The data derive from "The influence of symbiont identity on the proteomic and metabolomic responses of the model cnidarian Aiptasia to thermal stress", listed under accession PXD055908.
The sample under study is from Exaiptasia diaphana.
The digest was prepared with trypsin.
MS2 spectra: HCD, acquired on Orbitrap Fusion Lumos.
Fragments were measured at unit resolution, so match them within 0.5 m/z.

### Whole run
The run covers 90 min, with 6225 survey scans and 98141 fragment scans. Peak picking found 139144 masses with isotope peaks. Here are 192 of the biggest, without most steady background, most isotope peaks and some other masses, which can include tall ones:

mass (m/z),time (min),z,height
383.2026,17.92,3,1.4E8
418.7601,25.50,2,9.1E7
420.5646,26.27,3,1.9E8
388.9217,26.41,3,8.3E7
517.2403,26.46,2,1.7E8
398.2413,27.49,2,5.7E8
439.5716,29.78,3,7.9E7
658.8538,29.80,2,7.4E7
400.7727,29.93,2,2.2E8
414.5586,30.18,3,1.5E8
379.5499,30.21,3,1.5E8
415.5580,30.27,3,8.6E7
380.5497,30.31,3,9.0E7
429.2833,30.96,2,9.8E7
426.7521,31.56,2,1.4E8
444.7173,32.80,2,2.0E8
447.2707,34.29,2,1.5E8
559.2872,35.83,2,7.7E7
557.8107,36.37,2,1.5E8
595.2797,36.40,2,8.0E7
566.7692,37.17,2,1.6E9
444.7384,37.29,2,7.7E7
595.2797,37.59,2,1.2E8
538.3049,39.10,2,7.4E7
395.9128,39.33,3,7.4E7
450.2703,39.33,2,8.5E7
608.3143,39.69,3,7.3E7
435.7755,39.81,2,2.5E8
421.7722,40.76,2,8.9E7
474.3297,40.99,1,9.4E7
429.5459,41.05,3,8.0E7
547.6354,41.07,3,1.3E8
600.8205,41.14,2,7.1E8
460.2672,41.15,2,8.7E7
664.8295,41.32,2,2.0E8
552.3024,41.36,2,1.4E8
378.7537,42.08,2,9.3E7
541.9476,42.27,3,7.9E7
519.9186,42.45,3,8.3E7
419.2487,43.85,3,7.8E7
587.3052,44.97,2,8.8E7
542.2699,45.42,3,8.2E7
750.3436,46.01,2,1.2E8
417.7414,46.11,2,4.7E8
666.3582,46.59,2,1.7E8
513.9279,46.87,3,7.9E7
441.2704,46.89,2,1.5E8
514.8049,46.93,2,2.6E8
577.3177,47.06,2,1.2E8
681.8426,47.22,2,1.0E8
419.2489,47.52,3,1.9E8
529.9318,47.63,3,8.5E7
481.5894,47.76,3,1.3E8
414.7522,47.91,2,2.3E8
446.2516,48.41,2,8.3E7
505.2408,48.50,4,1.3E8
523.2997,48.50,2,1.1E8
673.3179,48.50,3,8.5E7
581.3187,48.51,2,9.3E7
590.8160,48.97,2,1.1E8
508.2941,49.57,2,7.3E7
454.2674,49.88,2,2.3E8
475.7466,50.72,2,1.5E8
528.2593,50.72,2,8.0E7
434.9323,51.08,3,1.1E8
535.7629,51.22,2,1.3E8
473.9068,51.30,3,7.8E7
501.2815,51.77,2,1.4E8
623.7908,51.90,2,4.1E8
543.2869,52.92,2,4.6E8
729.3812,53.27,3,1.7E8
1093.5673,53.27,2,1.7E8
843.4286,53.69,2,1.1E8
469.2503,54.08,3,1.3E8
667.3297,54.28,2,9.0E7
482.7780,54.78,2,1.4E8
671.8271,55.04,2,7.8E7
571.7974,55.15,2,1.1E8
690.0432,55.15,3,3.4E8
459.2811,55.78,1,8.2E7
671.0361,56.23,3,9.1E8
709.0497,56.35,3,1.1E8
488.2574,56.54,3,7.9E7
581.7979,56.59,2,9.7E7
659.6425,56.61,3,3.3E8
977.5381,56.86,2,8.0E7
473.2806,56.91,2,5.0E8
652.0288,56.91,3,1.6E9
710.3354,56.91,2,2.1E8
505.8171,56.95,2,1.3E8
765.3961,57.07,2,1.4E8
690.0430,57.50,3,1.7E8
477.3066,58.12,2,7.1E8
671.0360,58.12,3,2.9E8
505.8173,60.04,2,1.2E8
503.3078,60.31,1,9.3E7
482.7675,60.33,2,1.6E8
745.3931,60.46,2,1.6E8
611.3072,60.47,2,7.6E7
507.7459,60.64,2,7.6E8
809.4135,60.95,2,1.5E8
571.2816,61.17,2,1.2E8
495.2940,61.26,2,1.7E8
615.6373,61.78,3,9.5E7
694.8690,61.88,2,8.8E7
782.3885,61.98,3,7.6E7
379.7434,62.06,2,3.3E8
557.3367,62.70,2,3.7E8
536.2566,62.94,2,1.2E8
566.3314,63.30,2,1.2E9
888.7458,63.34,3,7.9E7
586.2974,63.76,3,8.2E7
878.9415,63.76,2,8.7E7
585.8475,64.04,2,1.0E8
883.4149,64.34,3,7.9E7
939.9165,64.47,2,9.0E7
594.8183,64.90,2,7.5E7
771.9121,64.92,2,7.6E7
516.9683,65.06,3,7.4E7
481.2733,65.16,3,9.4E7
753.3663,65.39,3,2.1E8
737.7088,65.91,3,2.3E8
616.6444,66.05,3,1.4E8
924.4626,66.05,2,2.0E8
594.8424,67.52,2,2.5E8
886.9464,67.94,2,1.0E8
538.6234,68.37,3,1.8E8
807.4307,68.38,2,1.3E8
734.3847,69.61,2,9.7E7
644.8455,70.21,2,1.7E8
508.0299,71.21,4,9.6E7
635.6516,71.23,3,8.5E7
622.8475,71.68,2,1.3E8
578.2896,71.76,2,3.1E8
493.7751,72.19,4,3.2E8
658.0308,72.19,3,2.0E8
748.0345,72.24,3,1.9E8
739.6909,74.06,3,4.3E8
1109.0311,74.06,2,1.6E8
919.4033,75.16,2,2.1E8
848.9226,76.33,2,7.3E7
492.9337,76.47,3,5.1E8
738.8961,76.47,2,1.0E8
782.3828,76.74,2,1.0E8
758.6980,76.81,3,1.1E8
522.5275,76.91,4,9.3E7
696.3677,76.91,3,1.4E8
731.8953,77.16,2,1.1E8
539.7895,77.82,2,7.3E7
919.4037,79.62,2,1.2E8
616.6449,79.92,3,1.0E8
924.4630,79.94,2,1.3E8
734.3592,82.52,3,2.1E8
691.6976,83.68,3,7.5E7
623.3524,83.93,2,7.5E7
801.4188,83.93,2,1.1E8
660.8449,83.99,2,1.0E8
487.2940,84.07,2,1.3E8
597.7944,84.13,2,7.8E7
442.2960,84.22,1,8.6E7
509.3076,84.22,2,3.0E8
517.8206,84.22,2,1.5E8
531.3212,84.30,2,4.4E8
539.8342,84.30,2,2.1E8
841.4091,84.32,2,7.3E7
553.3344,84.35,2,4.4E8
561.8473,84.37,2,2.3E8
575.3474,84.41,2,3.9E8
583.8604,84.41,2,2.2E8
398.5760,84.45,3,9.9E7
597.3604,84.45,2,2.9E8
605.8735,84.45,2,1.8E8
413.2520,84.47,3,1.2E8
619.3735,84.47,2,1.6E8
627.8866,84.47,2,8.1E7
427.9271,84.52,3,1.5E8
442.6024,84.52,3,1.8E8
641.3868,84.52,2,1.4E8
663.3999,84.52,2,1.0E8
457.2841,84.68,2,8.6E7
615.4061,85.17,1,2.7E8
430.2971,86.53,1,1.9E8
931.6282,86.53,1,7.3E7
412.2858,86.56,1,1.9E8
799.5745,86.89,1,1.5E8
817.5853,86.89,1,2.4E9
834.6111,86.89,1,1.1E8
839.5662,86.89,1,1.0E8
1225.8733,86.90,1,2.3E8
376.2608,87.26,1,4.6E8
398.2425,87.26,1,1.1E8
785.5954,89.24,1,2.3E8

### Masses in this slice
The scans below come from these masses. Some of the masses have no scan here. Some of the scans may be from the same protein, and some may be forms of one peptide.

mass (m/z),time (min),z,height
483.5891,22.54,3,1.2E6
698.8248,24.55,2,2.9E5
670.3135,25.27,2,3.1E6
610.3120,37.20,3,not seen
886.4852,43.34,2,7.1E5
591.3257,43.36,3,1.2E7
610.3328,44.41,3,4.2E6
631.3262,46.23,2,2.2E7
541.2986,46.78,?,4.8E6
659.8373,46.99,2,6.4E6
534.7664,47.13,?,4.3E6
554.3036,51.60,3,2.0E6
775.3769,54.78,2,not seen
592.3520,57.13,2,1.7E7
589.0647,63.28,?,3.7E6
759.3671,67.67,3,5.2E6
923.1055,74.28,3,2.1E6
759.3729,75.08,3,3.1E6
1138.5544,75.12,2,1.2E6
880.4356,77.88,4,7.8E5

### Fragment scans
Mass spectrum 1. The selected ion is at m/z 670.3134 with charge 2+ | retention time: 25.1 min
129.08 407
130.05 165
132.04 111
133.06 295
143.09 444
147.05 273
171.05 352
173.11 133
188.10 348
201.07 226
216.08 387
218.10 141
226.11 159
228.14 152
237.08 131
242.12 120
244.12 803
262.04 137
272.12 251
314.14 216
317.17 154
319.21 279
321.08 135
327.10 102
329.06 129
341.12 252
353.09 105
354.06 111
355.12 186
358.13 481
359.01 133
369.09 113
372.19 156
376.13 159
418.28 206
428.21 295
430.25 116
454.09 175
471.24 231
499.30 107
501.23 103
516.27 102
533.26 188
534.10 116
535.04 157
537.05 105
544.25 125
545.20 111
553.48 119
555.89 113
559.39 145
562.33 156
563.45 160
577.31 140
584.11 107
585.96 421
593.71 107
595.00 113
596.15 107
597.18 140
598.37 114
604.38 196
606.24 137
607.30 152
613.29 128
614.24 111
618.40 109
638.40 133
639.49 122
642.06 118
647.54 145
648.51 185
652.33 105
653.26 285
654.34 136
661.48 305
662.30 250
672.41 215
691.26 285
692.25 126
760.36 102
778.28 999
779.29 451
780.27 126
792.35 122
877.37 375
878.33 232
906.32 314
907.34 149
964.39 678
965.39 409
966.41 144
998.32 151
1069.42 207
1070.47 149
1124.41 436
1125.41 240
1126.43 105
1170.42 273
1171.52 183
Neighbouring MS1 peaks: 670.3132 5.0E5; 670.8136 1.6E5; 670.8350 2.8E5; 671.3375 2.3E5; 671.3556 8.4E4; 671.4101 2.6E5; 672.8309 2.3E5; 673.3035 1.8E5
Peak assignments: 147.05 = y1, 218.10 = y2, 319.21 = y3, 418.28 = y4, 533.26 = y5, 691.26 = y7, 778.28 = y8, 877.37 = y9, 964.39 = y10, 1124.41 = y11, 613.29 = y12²⁺, 216.08 = b2, 376.13 = b3, 129.08 = y1-H2O, 201.07 = y2-NH3, 358.13 = b3-H2O, 188.10 = a2, 604.38 = y6 or y12-H2O²⁺, 661.48 = parent-H2O²⁺, 692.25 = y7 isotope, 779.29 = y8 isotope, 878.33 = y9 isotope, 965.39 = y10 isotope, 1125.41 = y11 isotope
Proposed peptide: NTC(cam)SVSSADVTAK
Confidence in the match: 99%

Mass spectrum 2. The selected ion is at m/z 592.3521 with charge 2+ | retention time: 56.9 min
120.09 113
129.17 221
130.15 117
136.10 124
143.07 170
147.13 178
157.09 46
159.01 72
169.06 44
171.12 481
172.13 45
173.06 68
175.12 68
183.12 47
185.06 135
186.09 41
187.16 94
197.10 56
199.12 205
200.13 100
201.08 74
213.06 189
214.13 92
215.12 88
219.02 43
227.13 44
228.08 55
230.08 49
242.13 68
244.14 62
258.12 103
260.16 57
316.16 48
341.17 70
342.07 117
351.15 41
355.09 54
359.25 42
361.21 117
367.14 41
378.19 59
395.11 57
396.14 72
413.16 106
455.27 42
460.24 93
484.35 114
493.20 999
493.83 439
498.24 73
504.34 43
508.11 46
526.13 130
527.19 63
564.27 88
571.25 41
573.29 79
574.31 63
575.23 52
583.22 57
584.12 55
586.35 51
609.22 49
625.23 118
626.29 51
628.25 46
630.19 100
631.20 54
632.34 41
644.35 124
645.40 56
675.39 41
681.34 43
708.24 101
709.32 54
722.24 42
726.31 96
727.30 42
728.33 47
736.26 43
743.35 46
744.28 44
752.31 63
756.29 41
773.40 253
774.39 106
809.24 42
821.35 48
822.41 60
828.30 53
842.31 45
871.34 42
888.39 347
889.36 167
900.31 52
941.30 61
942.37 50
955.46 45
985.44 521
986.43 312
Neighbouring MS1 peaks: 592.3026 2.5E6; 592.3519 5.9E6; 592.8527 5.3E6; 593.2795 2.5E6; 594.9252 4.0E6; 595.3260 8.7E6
Peak assignments: 147.13 = y1, 260.16 = y2, 361.21 = y3, 460.24 = y4, 573.29 = y5, 644.35 = y6, 773.40 = y7, 888.39 = y8, 985.44 = y9, 493.20 = y9²⁺, 199.12 = b2, 242.13 = y2-H2O, 484.35 = y9-H2O²⁺, 171.12 = a2, 645.40 = y6 isotope, 774.39 = y7 isotope, 889.36 = y8 isotope, 986.43 = y9 isotope
Proposed peptide: VVPDEALVTIK
Confidence in the match: 99%

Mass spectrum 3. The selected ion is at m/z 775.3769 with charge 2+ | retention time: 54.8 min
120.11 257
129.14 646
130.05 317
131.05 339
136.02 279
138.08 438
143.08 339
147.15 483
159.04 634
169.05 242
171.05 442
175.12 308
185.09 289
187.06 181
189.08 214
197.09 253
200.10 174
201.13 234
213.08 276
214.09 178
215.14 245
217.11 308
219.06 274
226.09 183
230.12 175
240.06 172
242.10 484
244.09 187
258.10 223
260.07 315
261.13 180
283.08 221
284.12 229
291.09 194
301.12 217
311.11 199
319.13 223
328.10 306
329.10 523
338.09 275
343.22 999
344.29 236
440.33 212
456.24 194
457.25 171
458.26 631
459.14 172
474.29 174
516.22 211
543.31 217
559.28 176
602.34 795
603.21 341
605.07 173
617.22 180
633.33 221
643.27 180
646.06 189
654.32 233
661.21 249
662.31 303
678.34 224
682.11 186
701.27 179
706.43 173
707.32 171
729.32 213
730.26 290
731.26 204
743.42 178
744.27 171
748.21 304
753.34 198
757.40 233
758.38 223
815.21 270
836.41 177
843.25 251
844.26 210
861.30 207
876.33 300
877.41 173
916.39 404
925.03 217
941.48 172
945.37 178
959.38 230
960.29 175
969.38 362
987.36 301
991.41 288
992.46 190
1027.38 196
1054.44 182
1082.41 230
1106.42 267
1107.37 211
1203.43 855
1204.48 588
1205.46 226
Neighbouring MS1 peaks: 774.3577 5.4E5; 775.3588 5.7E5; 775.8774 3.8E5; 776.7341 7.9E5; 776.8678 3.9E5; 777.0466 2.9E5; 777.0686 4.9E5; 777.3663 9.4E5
Peak assignments: 147.15 = y1, 343.22 = y3, 456.24 = y4, 543.31 = y5, 729.32 = y6, 876.33 = y7, 991.41 = y8, 1106.42 = y9, 1203.43 = y10, 602.34 = y10²⁺, 159.04 = b2, 260.07 = b3, 559.28 = b6, 129.14 = y1-H2O, 242.10 = b3-H2O, 329.10 = b4-H2O, 131.05 = a2, 319.13 = a4, 120.11 = imm. F, 877.41 = y7 isotope, 992.46 = y8 isotope, 1107.37 = y9 isotope, 1204.48 = y10 isotope
Proposed peptide: SATSPDDFE(cam)SIPVK
Confidence in the match: 70%
Next best: SATSPDD(cam)FESIPVK (20%)

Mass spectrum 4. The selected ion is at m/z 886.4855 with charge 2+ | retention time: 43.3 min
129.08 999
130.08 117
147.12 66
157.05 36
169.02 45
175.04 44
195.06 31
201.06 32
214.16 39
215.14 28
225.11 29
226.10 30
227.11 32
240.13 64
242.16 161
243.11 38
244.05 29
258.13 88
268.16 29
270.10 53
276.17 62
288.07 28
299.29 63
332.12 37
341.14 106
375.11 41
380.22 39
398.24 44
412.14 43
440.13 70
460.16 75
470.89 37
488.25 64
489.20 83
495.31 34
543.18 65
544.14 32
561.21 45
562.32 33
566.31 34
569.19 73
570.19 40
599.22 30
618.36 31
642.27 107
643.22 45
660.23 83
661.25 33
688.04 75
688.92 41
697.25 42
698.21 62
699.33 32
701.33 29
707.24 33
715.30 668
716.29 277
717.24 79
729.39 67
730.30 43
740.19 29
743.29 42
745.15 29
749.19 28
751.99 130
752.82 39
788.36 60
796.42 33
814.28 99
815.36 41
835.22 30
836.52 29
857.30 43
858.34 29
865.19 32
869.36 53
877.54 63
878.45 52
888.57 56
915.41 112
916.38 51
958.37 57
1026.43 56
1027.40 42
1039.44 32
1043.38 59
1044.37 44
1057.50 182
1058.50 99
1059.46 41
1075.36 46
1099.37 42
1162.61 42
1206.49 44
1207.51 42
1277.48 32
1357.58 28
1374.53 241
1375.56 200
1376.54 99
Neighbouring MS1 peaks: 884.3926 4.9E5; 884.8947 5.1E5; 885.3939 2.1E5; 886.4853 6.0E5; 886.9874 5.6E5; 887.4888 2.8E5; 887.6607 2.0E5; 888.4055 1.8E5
Peak assignments: 147.12 = y1, 276.17 = y2, 375.11 = y3, 489.20 = y4, 618.36 = y5, 715.30 = y6, 814.28 = y7, 915.41 = y8, 1206.49 = y10, 1277.48 = y11, 1374.53 = y12, 751.99 = y13²⁺, 157.05 = b2, 270.10 = b3, 398.24 = b4, 495.31 = b5, 566.31 = b6, 729.39 = b7, 1057.50 = b10, 642.27 = b12²⁺, 258.13 = y2-H2O, 697.25 = y6-H2O, 796.42 = y7-H2O, 1026.43 = y9-NH3, 1357.58 = y12-NH3, 380.22 = b4-H2O, 1039.44 = b10-H2O, 129.08 = a2, 242.16 = a3, 701.33 = a7, 716.29 = y6 isotope, 815.36 = y7 isotope, 916.38 = y8 isotope, 1027.40 = y9-NH3 isotope, 1058.50 = b10 isotope, 1375.56 = y12 isotope
Proposed peptide: VGLKPAYQTVPENVEK
Confidence in the match: 99%

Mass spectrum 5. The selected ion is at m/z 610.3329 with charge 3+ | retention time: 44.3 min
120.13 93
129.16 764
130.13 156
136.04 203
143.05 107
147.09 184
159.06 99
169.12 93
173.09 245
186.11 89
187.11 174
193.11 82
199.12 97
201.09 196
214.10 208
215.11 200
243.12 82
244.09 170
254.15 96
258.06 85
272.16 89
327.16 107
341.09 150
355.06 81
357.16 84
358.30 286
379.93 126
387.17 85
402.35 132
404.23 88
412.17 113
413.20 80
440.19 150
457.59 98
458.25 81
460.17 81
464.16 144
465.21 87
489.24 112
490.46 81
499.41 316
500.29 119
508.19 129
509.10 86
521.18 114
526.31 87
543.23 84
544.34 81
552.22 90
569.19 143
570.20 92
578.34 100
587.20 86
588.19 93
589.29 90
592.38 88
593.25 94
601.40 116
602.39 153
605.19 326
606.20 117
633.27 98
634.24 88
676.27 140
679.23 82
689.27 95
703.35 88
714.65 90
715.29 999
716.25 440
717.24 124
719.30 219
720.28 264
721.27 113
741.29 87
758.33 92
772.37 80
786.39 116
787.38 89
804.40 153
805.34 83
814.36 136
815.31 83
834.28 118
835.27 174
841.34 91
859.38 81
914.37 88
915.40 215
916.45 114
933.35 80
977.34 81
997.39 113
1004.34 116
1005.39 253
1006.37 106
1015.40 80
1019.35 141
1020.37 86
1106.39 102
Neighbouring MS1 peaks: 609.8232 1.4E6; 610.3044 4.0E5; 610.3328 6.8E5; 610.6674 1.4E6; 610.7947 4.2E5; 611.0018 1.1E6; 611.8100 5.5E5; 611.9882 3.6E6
Against scan 4, this peptide measures about 57.02 Da heavier. Shared peaks include that scan's y1, y4, y6, y7 and y8. Shifted by that mass: scan 4's b2 to 214.10, b3 to 327.16, b5 to 552.22, b7 to 786.39.
Peak assignments: 147.09 = y1, 489.24 = y4, 715.29 = y6, 814.36 = y7, 915.40 = y8, 214.10 = b2, 327.16 = b3, 552.22 = b5, 786.39 = b7, 914.37 = b8, 1015.40 = b9, 508.19 = b9²⁺, 499.41 = b9-H2O²⁺, 186.11 = a2, 129.16 = a1 or y1-H2O, 458.25 = y8²⁺ or b8²⁺, 136.04 = imm. Y, 716.25 = y6 isotope, 815.31 = y7 isotope, 916.45 = y8 isotope
Proposed peptide: (cam)-VGLKPAYQTVPENVEK
Confidence in the match: 70%

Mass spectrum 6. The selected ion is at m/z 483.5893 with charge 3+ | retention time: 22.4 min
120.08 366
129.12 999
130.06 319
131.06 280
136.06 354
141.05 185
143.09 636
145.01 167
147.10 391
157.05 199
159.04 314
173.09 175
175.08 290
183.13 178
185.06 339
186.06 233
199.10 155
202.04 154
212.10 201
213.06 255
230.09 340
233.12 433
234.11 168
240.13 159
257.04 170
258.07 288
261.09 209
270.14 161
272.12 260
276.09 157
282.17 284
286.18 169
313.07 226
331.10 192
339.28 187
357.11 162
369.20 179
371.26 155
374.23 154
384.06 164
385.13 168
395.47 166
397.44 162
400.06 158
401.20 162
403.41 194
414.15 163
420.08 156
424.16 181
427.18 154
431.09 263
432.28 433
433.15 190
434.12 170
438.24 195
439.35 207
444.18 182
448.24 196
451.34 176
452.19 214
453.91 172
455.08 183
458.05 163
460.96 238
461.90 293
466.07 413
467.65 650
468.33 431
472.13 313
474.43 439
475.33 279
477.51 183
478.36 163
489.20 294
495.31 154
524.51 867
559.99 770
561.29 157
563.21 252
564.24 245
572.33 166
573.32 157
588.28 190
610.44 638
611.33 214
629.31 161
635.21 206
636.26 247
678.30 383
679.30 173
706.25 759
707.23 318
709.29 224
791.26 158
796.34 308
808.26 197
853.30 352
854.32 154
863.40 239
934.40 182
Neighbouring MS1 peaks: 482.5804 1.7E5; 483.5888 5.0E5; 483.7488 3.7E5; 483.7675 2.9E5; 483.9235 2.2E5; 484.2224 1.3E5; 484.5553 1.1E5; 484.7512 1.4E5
Peak assignments: 175.08 = y1, 272.12 = y2, 563.21 = y4, 678.30 = y5, 863.40 = y7, 432.28 = y7²⁺, 934.40 = y8, 467.65 = y8²⁺, 524.51 = y9²⁺, 559.99 = y10²⁺, 610.44 = y11²⁺, 230.09 = b2, 331.10 = b3, 212.10 = b2-H2O, 313.07 = b3-H2O or b7-H2O²⁺, 136.06 = imm. Y, 679.30 = y5 isotope
Proposed peptide: DNTALAGKDYKPR
Confidence in the match: 99%

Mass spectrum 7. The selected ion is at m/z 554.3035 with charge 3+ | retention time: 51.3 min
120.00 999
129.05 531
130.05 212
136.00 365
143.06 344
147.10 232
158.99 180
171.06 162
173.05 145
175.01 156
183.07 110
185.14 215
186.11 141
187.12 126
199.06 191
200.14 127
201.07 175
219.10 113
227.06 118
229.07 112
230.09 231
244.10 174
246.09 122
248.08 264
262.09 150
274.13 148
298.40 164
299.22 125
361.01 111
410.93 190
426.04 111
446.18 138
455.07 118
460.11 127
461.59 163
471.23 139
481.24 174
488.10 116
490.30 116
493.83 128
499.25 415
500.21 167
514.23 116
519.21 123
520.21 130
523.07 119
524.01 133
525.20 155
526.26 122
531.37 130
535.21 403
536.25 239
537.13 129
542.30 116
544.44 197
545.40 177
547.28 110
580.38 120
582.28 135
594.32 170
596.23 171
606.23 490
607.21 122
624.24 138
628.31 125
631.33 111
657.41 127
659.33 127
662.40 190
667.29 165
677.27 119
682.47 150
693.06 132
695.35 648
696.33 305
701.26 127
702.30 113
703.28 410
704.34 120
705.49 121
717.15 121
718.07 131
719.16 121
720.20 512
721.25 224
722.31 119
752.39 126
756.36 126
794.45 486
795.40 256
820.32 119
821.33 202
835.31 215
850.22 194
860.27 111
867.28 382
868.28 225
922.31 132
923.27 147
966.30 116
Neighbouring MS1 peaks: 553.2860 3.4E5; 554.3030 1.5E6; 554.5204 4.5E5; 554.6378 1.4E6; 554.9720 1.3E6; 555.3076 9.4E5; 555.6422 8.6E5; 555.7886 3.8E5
Peak assignments: 147.10 = y1, 248.08 = y2, 535.21 = y5, 606.23 = y6, 720.20 = y7, 867.28 = y8, 966.30 = y9, 631.33 = y12²⁺, 171.06 = b2, 499.25 = b5, 596.23 = b6, 794.45 = b8, 129.05 = y1-H2O, 230.09 = y2-H2O, 460.11 = y4-H2O, 481.24 = b5-H2O, 143.06 = a2, 244.10 = a3, 471.23 = b9²⁺ or a5, 695.35 = b7 or y13²⁺, 120.00 = imm. F, 500.21 = b5 isotope, 607.21 = y6 isotope, 721.25 = y7 isotope, 795.40 = b8 isotope, 868.28 = y8 isotope
Proposed peptide: GITKVPVVFNAGDDTK
Confidence in the match: 99%

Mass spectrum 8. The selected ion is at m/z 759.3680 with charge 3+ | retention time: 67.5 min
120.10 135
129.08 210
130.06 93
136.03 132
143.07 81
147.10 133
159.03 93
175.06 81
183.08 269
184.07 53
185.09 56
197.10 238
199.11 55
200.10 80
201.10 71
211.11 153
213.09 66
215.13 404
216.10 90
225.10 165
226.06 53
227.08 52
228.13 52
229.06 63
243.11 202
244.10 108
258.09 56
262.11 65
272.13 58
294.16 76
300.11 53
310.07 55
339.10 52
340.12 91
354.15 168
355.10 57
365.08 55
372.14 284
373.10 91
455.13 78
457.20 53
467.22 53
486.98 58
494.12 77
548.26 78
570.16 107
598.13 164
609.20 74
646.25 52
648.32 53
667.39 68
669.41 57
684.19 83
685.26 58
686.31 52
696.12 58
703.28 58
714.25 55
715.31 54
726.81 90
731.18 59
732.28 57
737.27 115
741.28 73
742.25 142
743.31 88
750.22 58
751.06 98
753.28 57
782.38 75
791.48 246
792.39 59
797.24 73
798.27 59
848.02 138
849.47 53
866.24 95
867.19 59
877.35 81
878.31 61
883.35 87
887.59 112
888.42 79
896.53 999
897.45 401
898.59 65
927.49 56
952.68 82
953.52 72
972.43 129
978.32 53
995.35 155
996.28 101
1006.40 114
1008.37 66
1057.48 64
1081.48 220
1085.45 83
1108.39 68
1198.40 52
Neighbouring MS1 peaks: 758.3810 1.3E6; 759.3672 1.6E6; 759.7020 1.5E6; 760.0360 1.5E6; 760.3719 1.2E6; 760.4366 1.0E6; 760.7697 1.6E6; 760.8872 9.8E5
Peak assignments: 147.10 = y1, 294.16 = y2, 183.08 = y3²⁺, 609.20 = y5, 737.27 = y6, 995.35 = y8, 669.41 = y11²⁺, 726.81 = y12²⁺, 791.48 = y13²⁺, 848.02 = y14²⁺, 896.53 = y15²⁺, 598.13 = y15³⁺, 243.11 = b2, 372.14 = b3, 129.08 = y1-H2O, 887.59 = y15-H2O²⁺, 225.10 = b2-H2O, 354.15 = b3-H2O, 467.22 = b4-H2O, 215.13 = a2, 667.39 = a6, 883.35 = b15-NH3²⁺ or b15-H2O²⁺, 120.10 = imm. F, 355.10 = b3-H2O isotope, 373.10 = b3 isotope, 996.28 = y8 isotope
Proposed peptide: EIEIPIEDDNIEEKDEAFK
Confidence in the match: 99%

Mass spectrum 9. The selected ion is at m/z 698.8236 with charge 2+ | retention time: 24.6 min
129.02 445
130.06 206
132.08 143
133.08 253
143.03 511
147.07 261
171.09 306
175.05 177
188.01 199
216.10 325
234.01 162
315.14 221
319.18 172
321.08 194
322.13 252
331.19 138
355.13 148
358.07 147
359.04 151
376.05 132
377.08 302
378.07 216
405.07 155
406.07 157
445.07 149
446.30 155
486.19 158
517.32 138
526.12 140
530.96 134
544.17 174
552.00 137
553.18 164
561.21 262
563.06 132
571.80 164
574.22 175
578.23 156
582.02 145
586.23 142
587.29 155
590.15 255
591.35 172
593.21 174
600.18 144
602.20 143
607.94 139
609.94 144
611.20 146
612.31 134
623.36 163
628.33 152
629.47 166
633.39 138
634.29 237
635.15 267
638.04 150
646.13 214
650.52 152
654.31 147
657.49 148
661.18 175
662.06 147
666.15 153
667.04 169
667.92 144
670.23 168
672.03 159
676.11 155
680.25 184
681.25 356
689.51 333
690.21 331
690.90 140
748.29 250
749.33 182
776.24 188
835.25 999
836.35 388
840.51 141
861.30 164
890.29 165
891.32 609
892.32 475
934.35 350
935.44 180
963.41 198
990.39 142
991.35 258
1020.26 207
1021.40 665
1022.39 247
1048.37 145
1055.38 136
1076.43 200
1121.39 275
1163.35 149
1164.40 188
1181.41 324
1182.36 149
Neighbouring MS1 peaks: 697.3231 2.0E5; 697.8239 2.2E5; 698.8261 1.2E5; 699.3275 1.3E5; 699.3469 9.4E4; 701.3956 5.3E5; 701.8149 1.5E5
Compared with scan 1, the neutral mass is about 57.02 Da heavier. Shared peaks include that scan's b2, b3, y1 and y3. Moved by the same mass: scan 1's y5 to 590.15, y7 to 748.29, y8 to 835.25, y9 to 934.35, y10 to 1021.40.
Peak assignments: 147.07 = y1, 319.18 = y3, 590.15 = y5, 661.18 = y6, 331.19 = y6²⁺, 748.29 = y7, 835.25 = y8, 934.35 = y9, 1021.40 = y10, 1181.41 = y11, 216.10 = b2, 376.05 = b3, 129.02 = y1-H2O, 1164.40 = y11-NH3, 358.07 = b3-H2O, 359.04 = b3-NH3, 445.07 = b4-H2O, 544.17 = b5-H2O, 188.01 = a2, 689.51 = parent-H2O²⁺, 836.35 = y8 isotope, 935.44 = y9 isotope, 1022.39 = y10 isotope, 1182.36 = y11 isotope
Proposed peptide: NTC(cam)SVSSAD(cam)VTAK
Confidence in the match: 70%

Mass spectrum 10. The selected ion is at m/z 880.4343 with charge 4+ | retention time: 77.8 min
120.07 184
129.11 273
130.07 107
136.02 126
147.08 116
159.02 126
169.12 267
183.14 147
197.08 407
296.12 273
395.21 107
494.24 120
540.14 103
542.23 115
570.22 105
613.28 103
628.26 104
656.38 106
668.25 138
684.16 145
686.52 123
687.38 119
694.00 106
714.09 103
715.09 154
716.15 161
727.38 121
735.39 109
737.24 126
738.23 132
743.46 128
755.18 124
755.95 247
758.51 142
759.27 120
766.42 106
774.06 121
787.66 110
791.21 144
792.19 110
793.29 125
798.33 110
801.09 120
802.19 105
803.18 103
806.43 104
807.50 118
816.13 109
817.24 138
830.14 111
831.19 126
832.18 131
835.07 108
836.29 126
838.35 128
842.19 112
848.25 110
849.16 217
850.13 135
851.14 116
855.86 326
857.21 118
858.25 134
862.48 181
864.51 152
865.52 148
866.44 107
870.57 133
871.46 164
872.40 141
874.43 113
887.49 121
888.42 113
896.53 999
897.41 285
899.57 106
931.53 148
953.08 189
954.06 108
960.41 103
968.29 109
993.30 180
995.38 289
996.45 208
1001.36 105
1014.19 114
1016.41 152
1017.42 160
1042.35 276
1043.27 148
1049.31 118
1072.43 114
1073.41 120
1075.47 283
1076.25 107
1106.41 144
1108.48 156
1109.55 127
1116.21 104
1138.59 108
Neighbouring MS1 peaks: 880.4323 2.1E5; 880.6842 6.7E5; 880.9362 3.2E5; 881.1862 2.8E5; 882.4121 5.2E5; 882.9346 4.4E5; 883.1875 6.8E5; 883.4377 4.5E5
Against scan 8, the neutral mass is about 1242.63 Da heavier. The peaks in common include that scan's y1, y6, y8 and y15²⁺.
Peak assignments: 147.08 = y1, 494.24 = y4, 737.24 = y6, 995.38 = y8, 1108.48 = y9, 896.53 = y15²⁺, 953.08 = y16²⁺, 1017.42 = y17²⁺, 1138.59 = y19²⁺, 197.08 = b2, 296.12 = b3, 395.21 = b4, 542.23 = b5, 656.38 = b6, 727.38 = b7, 743.46 = b14²⁺, 864.51 = b16²⁺, 169.12 = a2, 855.86 = b16-H2O²⁺ or b16-NH3²⁺, 120.07 = imm. F, 1109.55 = y9 isotope
Proposed peptide: VPVVFNAGDDTKEIEIPIEDDNIEEKDEAFK
Confidence in the match: 99%

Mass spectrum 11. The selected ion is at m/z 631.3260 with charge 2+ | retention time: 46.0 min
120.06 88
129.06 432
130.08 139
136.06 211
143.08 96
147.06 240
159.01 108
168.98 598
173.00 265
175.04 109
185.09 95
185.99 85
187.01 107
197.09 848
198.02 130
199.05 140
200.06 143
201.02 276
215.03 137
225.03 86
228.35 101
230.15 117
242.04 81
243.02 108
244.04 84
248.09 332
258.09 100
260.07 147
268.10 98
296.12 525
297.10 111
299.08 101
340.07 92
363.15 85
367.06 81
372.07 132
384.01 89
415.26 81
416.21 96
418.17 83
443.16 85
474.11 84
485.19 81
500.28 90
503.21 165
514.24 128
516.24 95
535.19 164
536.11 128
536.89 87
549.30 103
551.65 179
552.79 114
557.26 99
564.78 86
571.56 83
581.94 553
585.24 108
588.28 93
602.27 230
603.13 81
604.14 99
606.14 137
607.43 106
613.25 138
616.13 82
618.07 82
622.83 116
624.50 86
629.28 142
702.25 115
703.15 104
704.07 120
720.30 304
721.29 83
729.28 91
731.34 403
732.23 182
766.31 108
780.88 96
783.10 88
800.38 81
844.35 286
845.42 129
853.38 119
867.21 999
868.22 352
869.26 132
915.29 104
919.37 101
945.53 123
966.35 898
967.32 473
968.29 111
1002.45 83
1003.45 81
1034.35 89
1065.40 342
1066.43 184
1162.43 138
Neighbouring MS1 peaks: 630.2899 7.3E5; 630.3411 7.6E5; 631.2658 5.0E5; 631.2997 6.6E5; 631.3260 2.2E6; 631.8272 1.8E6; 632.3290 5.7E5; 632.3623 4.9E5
Compared with scan 7, this peptide measures about 399.25 Da lighter. Shared peaks include scan 7's y1, y2, y5, y6, y7, y8 and y9. Moved by the same mass: scan 7's b6 to 197.09 (b2 here).
Peak assignments: 147.06 = y1, 248.09 = y2, 363.15 = y3, 535.19 = y5, 606.14 = y6, 720.30 = y7, 867.21 = y8, 966.35 = y9, 1065.40 = y10, 1162.43 = y11, 581.94 = y11²⁺, 197.09 = b2, 296.12 = b3, 129.06 = y1-H2O, 702.25 = y7-H2O, 168.98 = a2, 268.10 = a3, 514.24 = a5, 120.06 = imm. F, 721.29 = y7 isotope, 868.22 = y8 isotope, 967.32 = y9 isotope, 1066.43 = y10 isotope
Proposed peptide: VPVVFNAGDDTK
Confidence in the match: 99%

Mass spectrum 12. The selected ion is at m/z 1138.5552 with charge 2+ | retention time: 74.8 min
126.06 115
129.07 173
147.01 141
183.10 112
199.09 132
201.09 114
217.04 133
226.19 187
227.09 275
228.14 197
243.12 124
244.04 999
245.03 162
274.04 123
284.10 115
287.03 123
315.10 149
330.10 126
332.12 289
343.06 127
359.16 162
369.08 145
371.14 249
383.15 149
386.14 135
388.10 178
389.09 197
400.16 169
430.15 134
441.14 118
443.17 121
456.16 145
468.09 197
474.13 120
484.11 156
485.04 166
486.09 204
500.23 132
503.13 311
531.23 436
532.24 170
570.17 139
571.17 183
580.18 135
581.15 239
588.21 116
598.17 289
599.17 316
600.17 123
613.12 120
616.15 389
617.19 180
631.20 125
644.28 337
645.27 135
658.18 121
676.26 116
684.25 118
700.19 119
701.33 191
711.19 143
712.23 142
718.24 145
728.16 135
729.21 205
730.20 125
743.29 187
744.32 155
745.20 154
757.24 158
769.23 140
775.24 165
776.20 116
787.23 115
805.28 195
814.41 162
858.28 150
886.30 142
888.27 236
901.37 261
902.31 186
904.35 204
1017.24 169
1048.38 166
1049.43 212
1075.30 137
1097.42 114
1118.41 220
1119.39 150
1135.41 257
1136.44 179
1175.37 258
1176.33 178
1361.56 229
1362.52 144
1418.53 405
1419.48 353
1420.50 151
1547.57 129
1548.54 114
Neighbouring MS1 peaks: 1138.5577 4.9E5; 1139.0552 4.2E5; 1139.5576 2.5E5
Peak assignments: 147.01 = y1, 244.04 = y2, 359.16 = y3, 430.15 = y4, 531.23 = y5, 644.28 = y6, 743.29 = y7, 814.41 = y8, 901.37 = y9, 1048.38 = y10, 1135.41 = y11, 1361.56 = y13, 1418.53 = y14, 1547.57 = y15, 400.16 = b4, 616.15 = b6, 729.21 = b7, 858.28 = b8, 1118.41 = y11-NH3, 484.11 = b5-NH3, 598.17 = b6-H2O, 599.17 = b6-NH3, 711.19 = b7-H2O, 588.21 = a6, 532.24 = y5 isotope, 600.17 = b6-NH3 isotope, 617.19 = b6 isotope, 645.27 = y6 isotope, 730.20 = b7 isotope, 902.31 = y9 isotope, 1119.39 = y11-NH3 isotope, 1136.44 = y11 isotope, 1362.52 = y13 isotope, 1419.48 = y14 isotope, 1548.54 = y15 isotope
Proposed peptide: INGDTDIEGPESFSAVITADPK
Confidence in the match: 99%

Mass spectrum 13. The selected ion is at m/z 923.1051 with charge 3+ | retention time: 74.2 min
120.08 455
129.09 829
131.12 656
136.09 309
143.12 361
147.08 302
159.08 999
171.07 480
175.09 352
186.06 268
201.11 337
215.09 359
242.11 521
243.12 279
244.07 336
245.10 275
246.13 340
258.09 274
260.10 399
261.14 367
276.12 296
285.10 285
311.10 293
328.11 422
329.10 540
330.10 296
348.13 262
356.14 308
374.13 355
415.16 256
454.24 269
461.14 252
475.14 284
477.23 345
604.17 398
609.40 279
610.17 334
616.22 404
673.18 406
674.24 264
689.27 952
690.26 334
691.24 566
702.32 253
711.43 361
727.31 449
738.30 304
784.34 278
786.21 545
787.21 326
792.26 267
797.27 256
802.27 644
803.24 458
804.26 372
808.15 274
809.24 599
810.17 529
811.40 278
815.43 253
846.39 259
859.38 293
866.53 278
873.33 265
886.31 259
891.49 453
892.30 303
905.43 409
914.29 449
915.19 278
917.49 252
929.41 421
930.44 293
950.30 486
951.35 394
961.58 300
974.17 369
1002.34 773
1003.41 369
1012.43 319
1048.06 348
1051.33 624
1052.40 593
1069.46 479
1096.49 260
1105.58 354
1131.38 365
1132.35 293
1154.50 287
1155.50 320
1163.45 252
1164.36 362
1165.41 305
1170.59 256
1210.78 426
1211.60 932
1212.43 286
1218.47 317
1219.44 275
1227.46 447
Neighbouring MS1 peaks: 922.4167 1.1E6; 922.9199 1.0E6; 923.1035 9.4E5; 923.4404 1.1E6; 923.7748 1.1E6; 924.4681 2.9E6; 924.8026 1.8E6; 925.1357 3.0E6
Peak assignments: 147.08 = y1, 348.13 = y3, 477.23 = y4, 689.27 = y6, 1051.33 = y9, 1164.36 = y10, 711.43 = y12²⁺, 809.24 = y14²⁺, 974.17 = y17²⁺, 159.08 = b2, 260.10 = b3, 738.30 = b14²⁺, 802.27 = b15²⁺, 859.38 = b16²⁺, 702.32 = y12-H2O²⁺, 950.30 = y8 or b9, 1210.78 = b22²⁺ or y21²⁺, 120.08 = imm. F, 690.26 = y6 isotope, 1165.41 = y10 isotope
Proposed peptide: SATSPDDFESIPVKELTFNPDESNK
Confidence in the match: 99%

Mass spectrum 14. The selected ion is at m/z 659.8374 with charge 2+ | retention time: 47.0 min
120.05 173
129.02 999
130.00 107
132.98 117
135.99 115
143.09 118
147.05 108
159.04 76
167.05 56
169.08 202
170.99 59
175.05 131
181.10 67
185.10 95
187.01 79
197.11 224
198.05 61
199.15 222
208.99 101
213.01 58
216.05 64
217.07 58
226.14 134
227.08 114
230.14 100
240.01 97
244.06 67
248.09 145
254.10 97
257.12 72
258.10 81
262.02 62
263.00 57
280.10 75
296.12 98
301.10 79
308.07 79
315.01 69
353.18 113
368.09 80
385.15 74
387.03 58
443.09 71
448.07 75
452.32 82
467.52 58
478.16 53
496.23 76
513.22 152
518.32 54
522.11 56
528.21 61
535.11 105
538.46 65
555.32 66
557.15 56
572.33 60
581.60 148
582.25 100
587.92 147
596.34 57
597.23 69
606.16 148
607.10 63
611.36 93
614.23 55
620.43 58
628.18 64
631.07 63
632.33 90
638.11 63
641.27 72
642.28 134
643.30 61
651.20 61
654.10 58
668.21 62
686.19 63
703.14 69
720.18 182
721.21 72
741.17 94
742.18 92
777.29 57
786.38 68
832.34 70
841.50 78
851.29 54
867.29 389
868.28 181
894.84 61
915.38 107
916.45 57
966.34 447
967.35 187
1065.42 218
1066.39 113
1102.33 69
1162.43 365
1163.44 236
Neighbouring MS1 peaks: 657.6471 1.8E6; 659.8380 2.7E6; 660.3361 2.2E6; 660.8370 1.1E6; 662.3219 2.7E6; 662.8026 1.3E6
Against scan 11, the neutral mass is about 57.02 Da heavier. Recurring here: that scan's y5, y6, y7, y8, y9, y10, y11 and y11²⁺. Moved by the same mass: that scan's b2 to 254.10, b3 to 353.18.
Peak assignments: 147.05 = y1, 248.09 = y2, 478.16 = y4, 535.11 = y5, 606.16 = y6, 720.18 = y7, 867.29 = y8, 966.34 = y9, 1065.42 = y10, 1162.43 = y11, 581.60 = y11²⁺, 254.10 = b2, 353.18 = b3, 452.32 = b4, 841.50 = b8, 230.14 = y2-H2O, 129.02 = a1, 226.14 = a2, 120.05 = imm. F, 607.10 = y6 isotope, 721.21 = y7 isotope, 868.28 = y8 isotope, 967.35 = y9 isotope, 1066.39 = y10 isotope, 1163.44 = y11 isotope
Proposed peptide: (cam)-VPVVFNAGDDTK
Confidence in the match: 85%

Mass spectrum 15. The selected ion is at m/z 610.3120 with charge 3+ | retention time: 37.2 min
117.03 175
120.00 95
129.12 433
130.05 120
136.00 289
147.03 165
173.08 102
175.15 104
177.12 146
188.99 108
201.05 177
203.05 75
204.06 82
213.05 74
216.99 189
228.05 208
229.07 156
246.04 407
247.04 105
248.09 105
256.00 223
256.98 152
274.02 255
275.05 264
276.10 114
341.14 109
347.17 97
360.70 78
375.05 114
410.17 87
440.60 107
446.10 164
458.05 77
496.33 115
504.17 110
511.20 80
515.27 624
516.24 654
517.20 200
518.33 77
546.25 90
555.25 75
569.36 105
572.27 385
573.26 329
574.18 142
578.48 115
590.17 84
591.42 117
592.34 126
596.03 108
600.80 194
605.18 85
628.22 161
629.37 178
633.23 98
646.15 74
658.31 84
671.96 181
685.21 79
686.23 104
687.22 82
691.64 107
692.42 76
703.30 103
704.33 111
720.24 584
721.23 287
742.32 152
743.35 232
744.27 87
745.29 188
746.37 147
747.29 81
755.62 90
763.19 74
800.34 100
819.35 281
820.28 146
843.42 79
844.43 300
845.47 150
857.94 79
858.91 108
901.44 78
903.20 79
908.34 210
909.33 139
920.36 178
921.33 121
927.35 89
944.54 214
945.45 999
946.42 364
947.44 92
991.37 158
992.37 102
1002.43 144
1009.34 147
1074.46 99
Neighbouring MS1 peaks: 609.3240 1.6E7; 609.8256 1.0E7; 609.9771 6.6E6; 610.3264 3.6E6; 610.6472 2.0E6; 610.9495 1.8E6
Peak assignments: 147.03 = y1, 275.05 = y2, 504.17 = y4, 633.23 = y5, 720.24 = y6, 360.70 = y6²⁺, 819.35 = y7, 920.36 = y8, 691.64 = y12²⁺, 857.94 = y15²⁺, 572.27 = y15³⁺, 658.31 = b6, 745.29 = b7, 908.34 = b8, 1009.34 = b9, 991.37 = b9-H2O, 515.27 = a5, 120.00 = imm. F, 136.00 = imm. Y, 721.23 = y6 isotope, 820.28 = y7 isotope, 909.33 = b8 isotope, 921.33 = y8 isotope, 992.37 = b9-H2O isotope
Proposed peptide: IGFKPDSYTVSENDKK at M+1
Confidence in the match: 99%

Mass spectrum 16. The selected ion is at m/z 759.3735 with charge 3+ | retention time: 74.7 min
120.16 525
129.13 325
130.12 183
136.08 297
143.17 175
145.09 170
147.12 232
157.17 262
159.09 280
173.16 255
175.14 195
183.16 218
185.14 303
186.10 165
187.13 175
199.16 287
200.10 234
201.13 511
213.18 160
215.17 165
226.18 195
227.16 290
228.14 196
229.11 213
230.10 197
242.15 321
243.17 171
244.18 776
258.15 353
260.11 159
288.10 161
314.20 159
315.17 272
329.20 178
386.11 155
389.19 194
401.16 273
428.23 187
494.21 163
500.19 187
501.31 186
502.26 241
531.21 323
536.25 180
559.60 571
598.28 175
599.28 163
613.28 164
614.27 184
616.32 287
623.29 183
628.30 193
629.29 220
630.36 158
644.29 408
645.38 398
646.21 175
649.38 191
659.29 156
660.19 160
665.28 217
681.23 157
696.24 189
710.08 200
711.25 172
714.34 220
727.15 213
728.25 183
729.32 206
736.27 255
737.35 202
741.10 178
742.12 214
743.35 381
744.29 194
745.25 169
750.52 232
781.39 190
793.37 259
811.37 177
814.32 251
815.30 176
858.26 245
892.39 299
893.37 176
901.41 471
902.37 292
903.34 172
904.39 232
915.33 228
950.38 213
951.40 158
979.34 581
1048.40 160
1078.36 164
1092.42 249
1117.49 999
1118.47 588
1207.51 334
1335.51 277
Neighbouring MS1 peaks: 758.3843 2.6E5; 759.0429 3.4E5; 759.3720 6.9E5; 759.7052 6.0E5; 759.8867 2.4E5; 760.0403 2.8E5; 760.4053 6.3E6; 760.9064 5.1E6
Same neutral mass as scan 12, in a different charge state and at about the same time. Shared peaks include that scan's y1, y2, y5, y6, y7, y8, y9 and y10.
Peak assignments: 147.12 = y1, 244.18 = y2, 531.21 = y5, 644.29 = y6, 743.35 = y7, 814.32 = y8, 901.41 = y9, 1048.40 = y10, 681.23 = y13²⁺, 710.08 = y14²⁺, 729.32 = b7, 858.26 = b8, 915.33 = b9, 129.13 = y1-H2O, 120.16 = imm. F, 744.29 = y7 isotope, 902.37 = y9 isotope
Proposed peptide: INGDTDIEGPESFSAVITADPK
Confidence in the match: 99%

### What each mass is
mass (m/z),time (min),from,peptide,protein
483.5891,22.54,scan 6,DNTALAGKDYKPR,Calx-beta domain-containing protein (A0A913YH66)
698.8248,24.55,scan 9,NTC(cam)SVSSAD(cam)VTAK (uncertain),"Calx-beta domain-containing protein (A0A913YH66), if the peptide is right"
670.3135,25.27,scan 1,NTC(cam)SVSSADVTAK,Calx-beta domain-containing protein (A0A913YH66)
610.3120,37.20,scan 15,IGFKPDSYTVSENDKK at M+1,Calx-beta domain-containing protein (A0A913YH66)
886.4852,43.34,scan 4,VGLKPAYQTVPENVEK,Calx-beta domain-containing protein (A0A913YH66)
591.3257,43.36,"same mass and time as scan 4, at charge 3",VGLKPAYQTVPENVEK,Calx-beta domain-containing protein (A0A913YH66)
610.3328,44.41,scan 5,(cam)-VGLKPAYQTVPENVEK (uncertain),"Calx-beta domain-containing protein (A0A913YH66), if the peptide is right"
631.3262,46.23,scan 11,VPVVFNAGDDTK,Calx-beta domain-containing protein (A0A913YH66)
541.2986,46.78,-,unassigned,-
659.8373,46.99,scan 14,(cam)-VPVVFNAGDDTK,Calx-beta domain-containing protein (A0A913YH66)
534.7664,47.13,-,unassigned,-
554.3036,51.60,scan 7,GITKVPVVFNAGDDTK,Calx-beta domain-containing protein (A0A913YH66)
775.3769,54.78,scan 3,SATSPDDFE(cam)SIPVK (site uncertain),Calx-beta domain-containing protein (A0A913YH66)
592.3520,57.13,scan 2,VVPDEALVTIK,Calx-beta domain-containing protein (A0A913YH66)
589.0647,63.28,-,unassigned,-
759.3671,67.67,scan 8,EIEIPIEDDNIEEKDEAFK,Calx-beta domain-containing protein (A0A913YH66)
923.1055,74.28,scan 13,SATSPDDFESIPVKELTFNPDESNK,Calx-beta domain-containing protein (A0A913YH66)
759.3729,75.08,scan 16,INGDTDIEGPESFSAVITADPK,Calx-beta domain-containing protein (A0A913YH66)
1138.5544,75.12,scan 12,INGDTDIEGPESFSAVITADPK,Calx-beta domain-containing protein (A0A913YH66)
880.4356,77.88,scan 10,VPVVFNAGDDTKEIEIPIEDDNIEEKDEAFK,Calx-beta domain-containing protein (A0A913YH66)

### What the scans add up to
- Scans 1, 2, 3, 4, 6, 7, 8, 10, 11, 12, 13, 14, 15 and 16: 12 peptides of Calx-beta domain-containing protein (A0A913YH66). These scans cover residues 179-200, 220-235, 250-262, 269-303, 316-326, 389-404, 429-453 and 655-667 of its 1073 residues. Scans 5 and 9 may belong here too.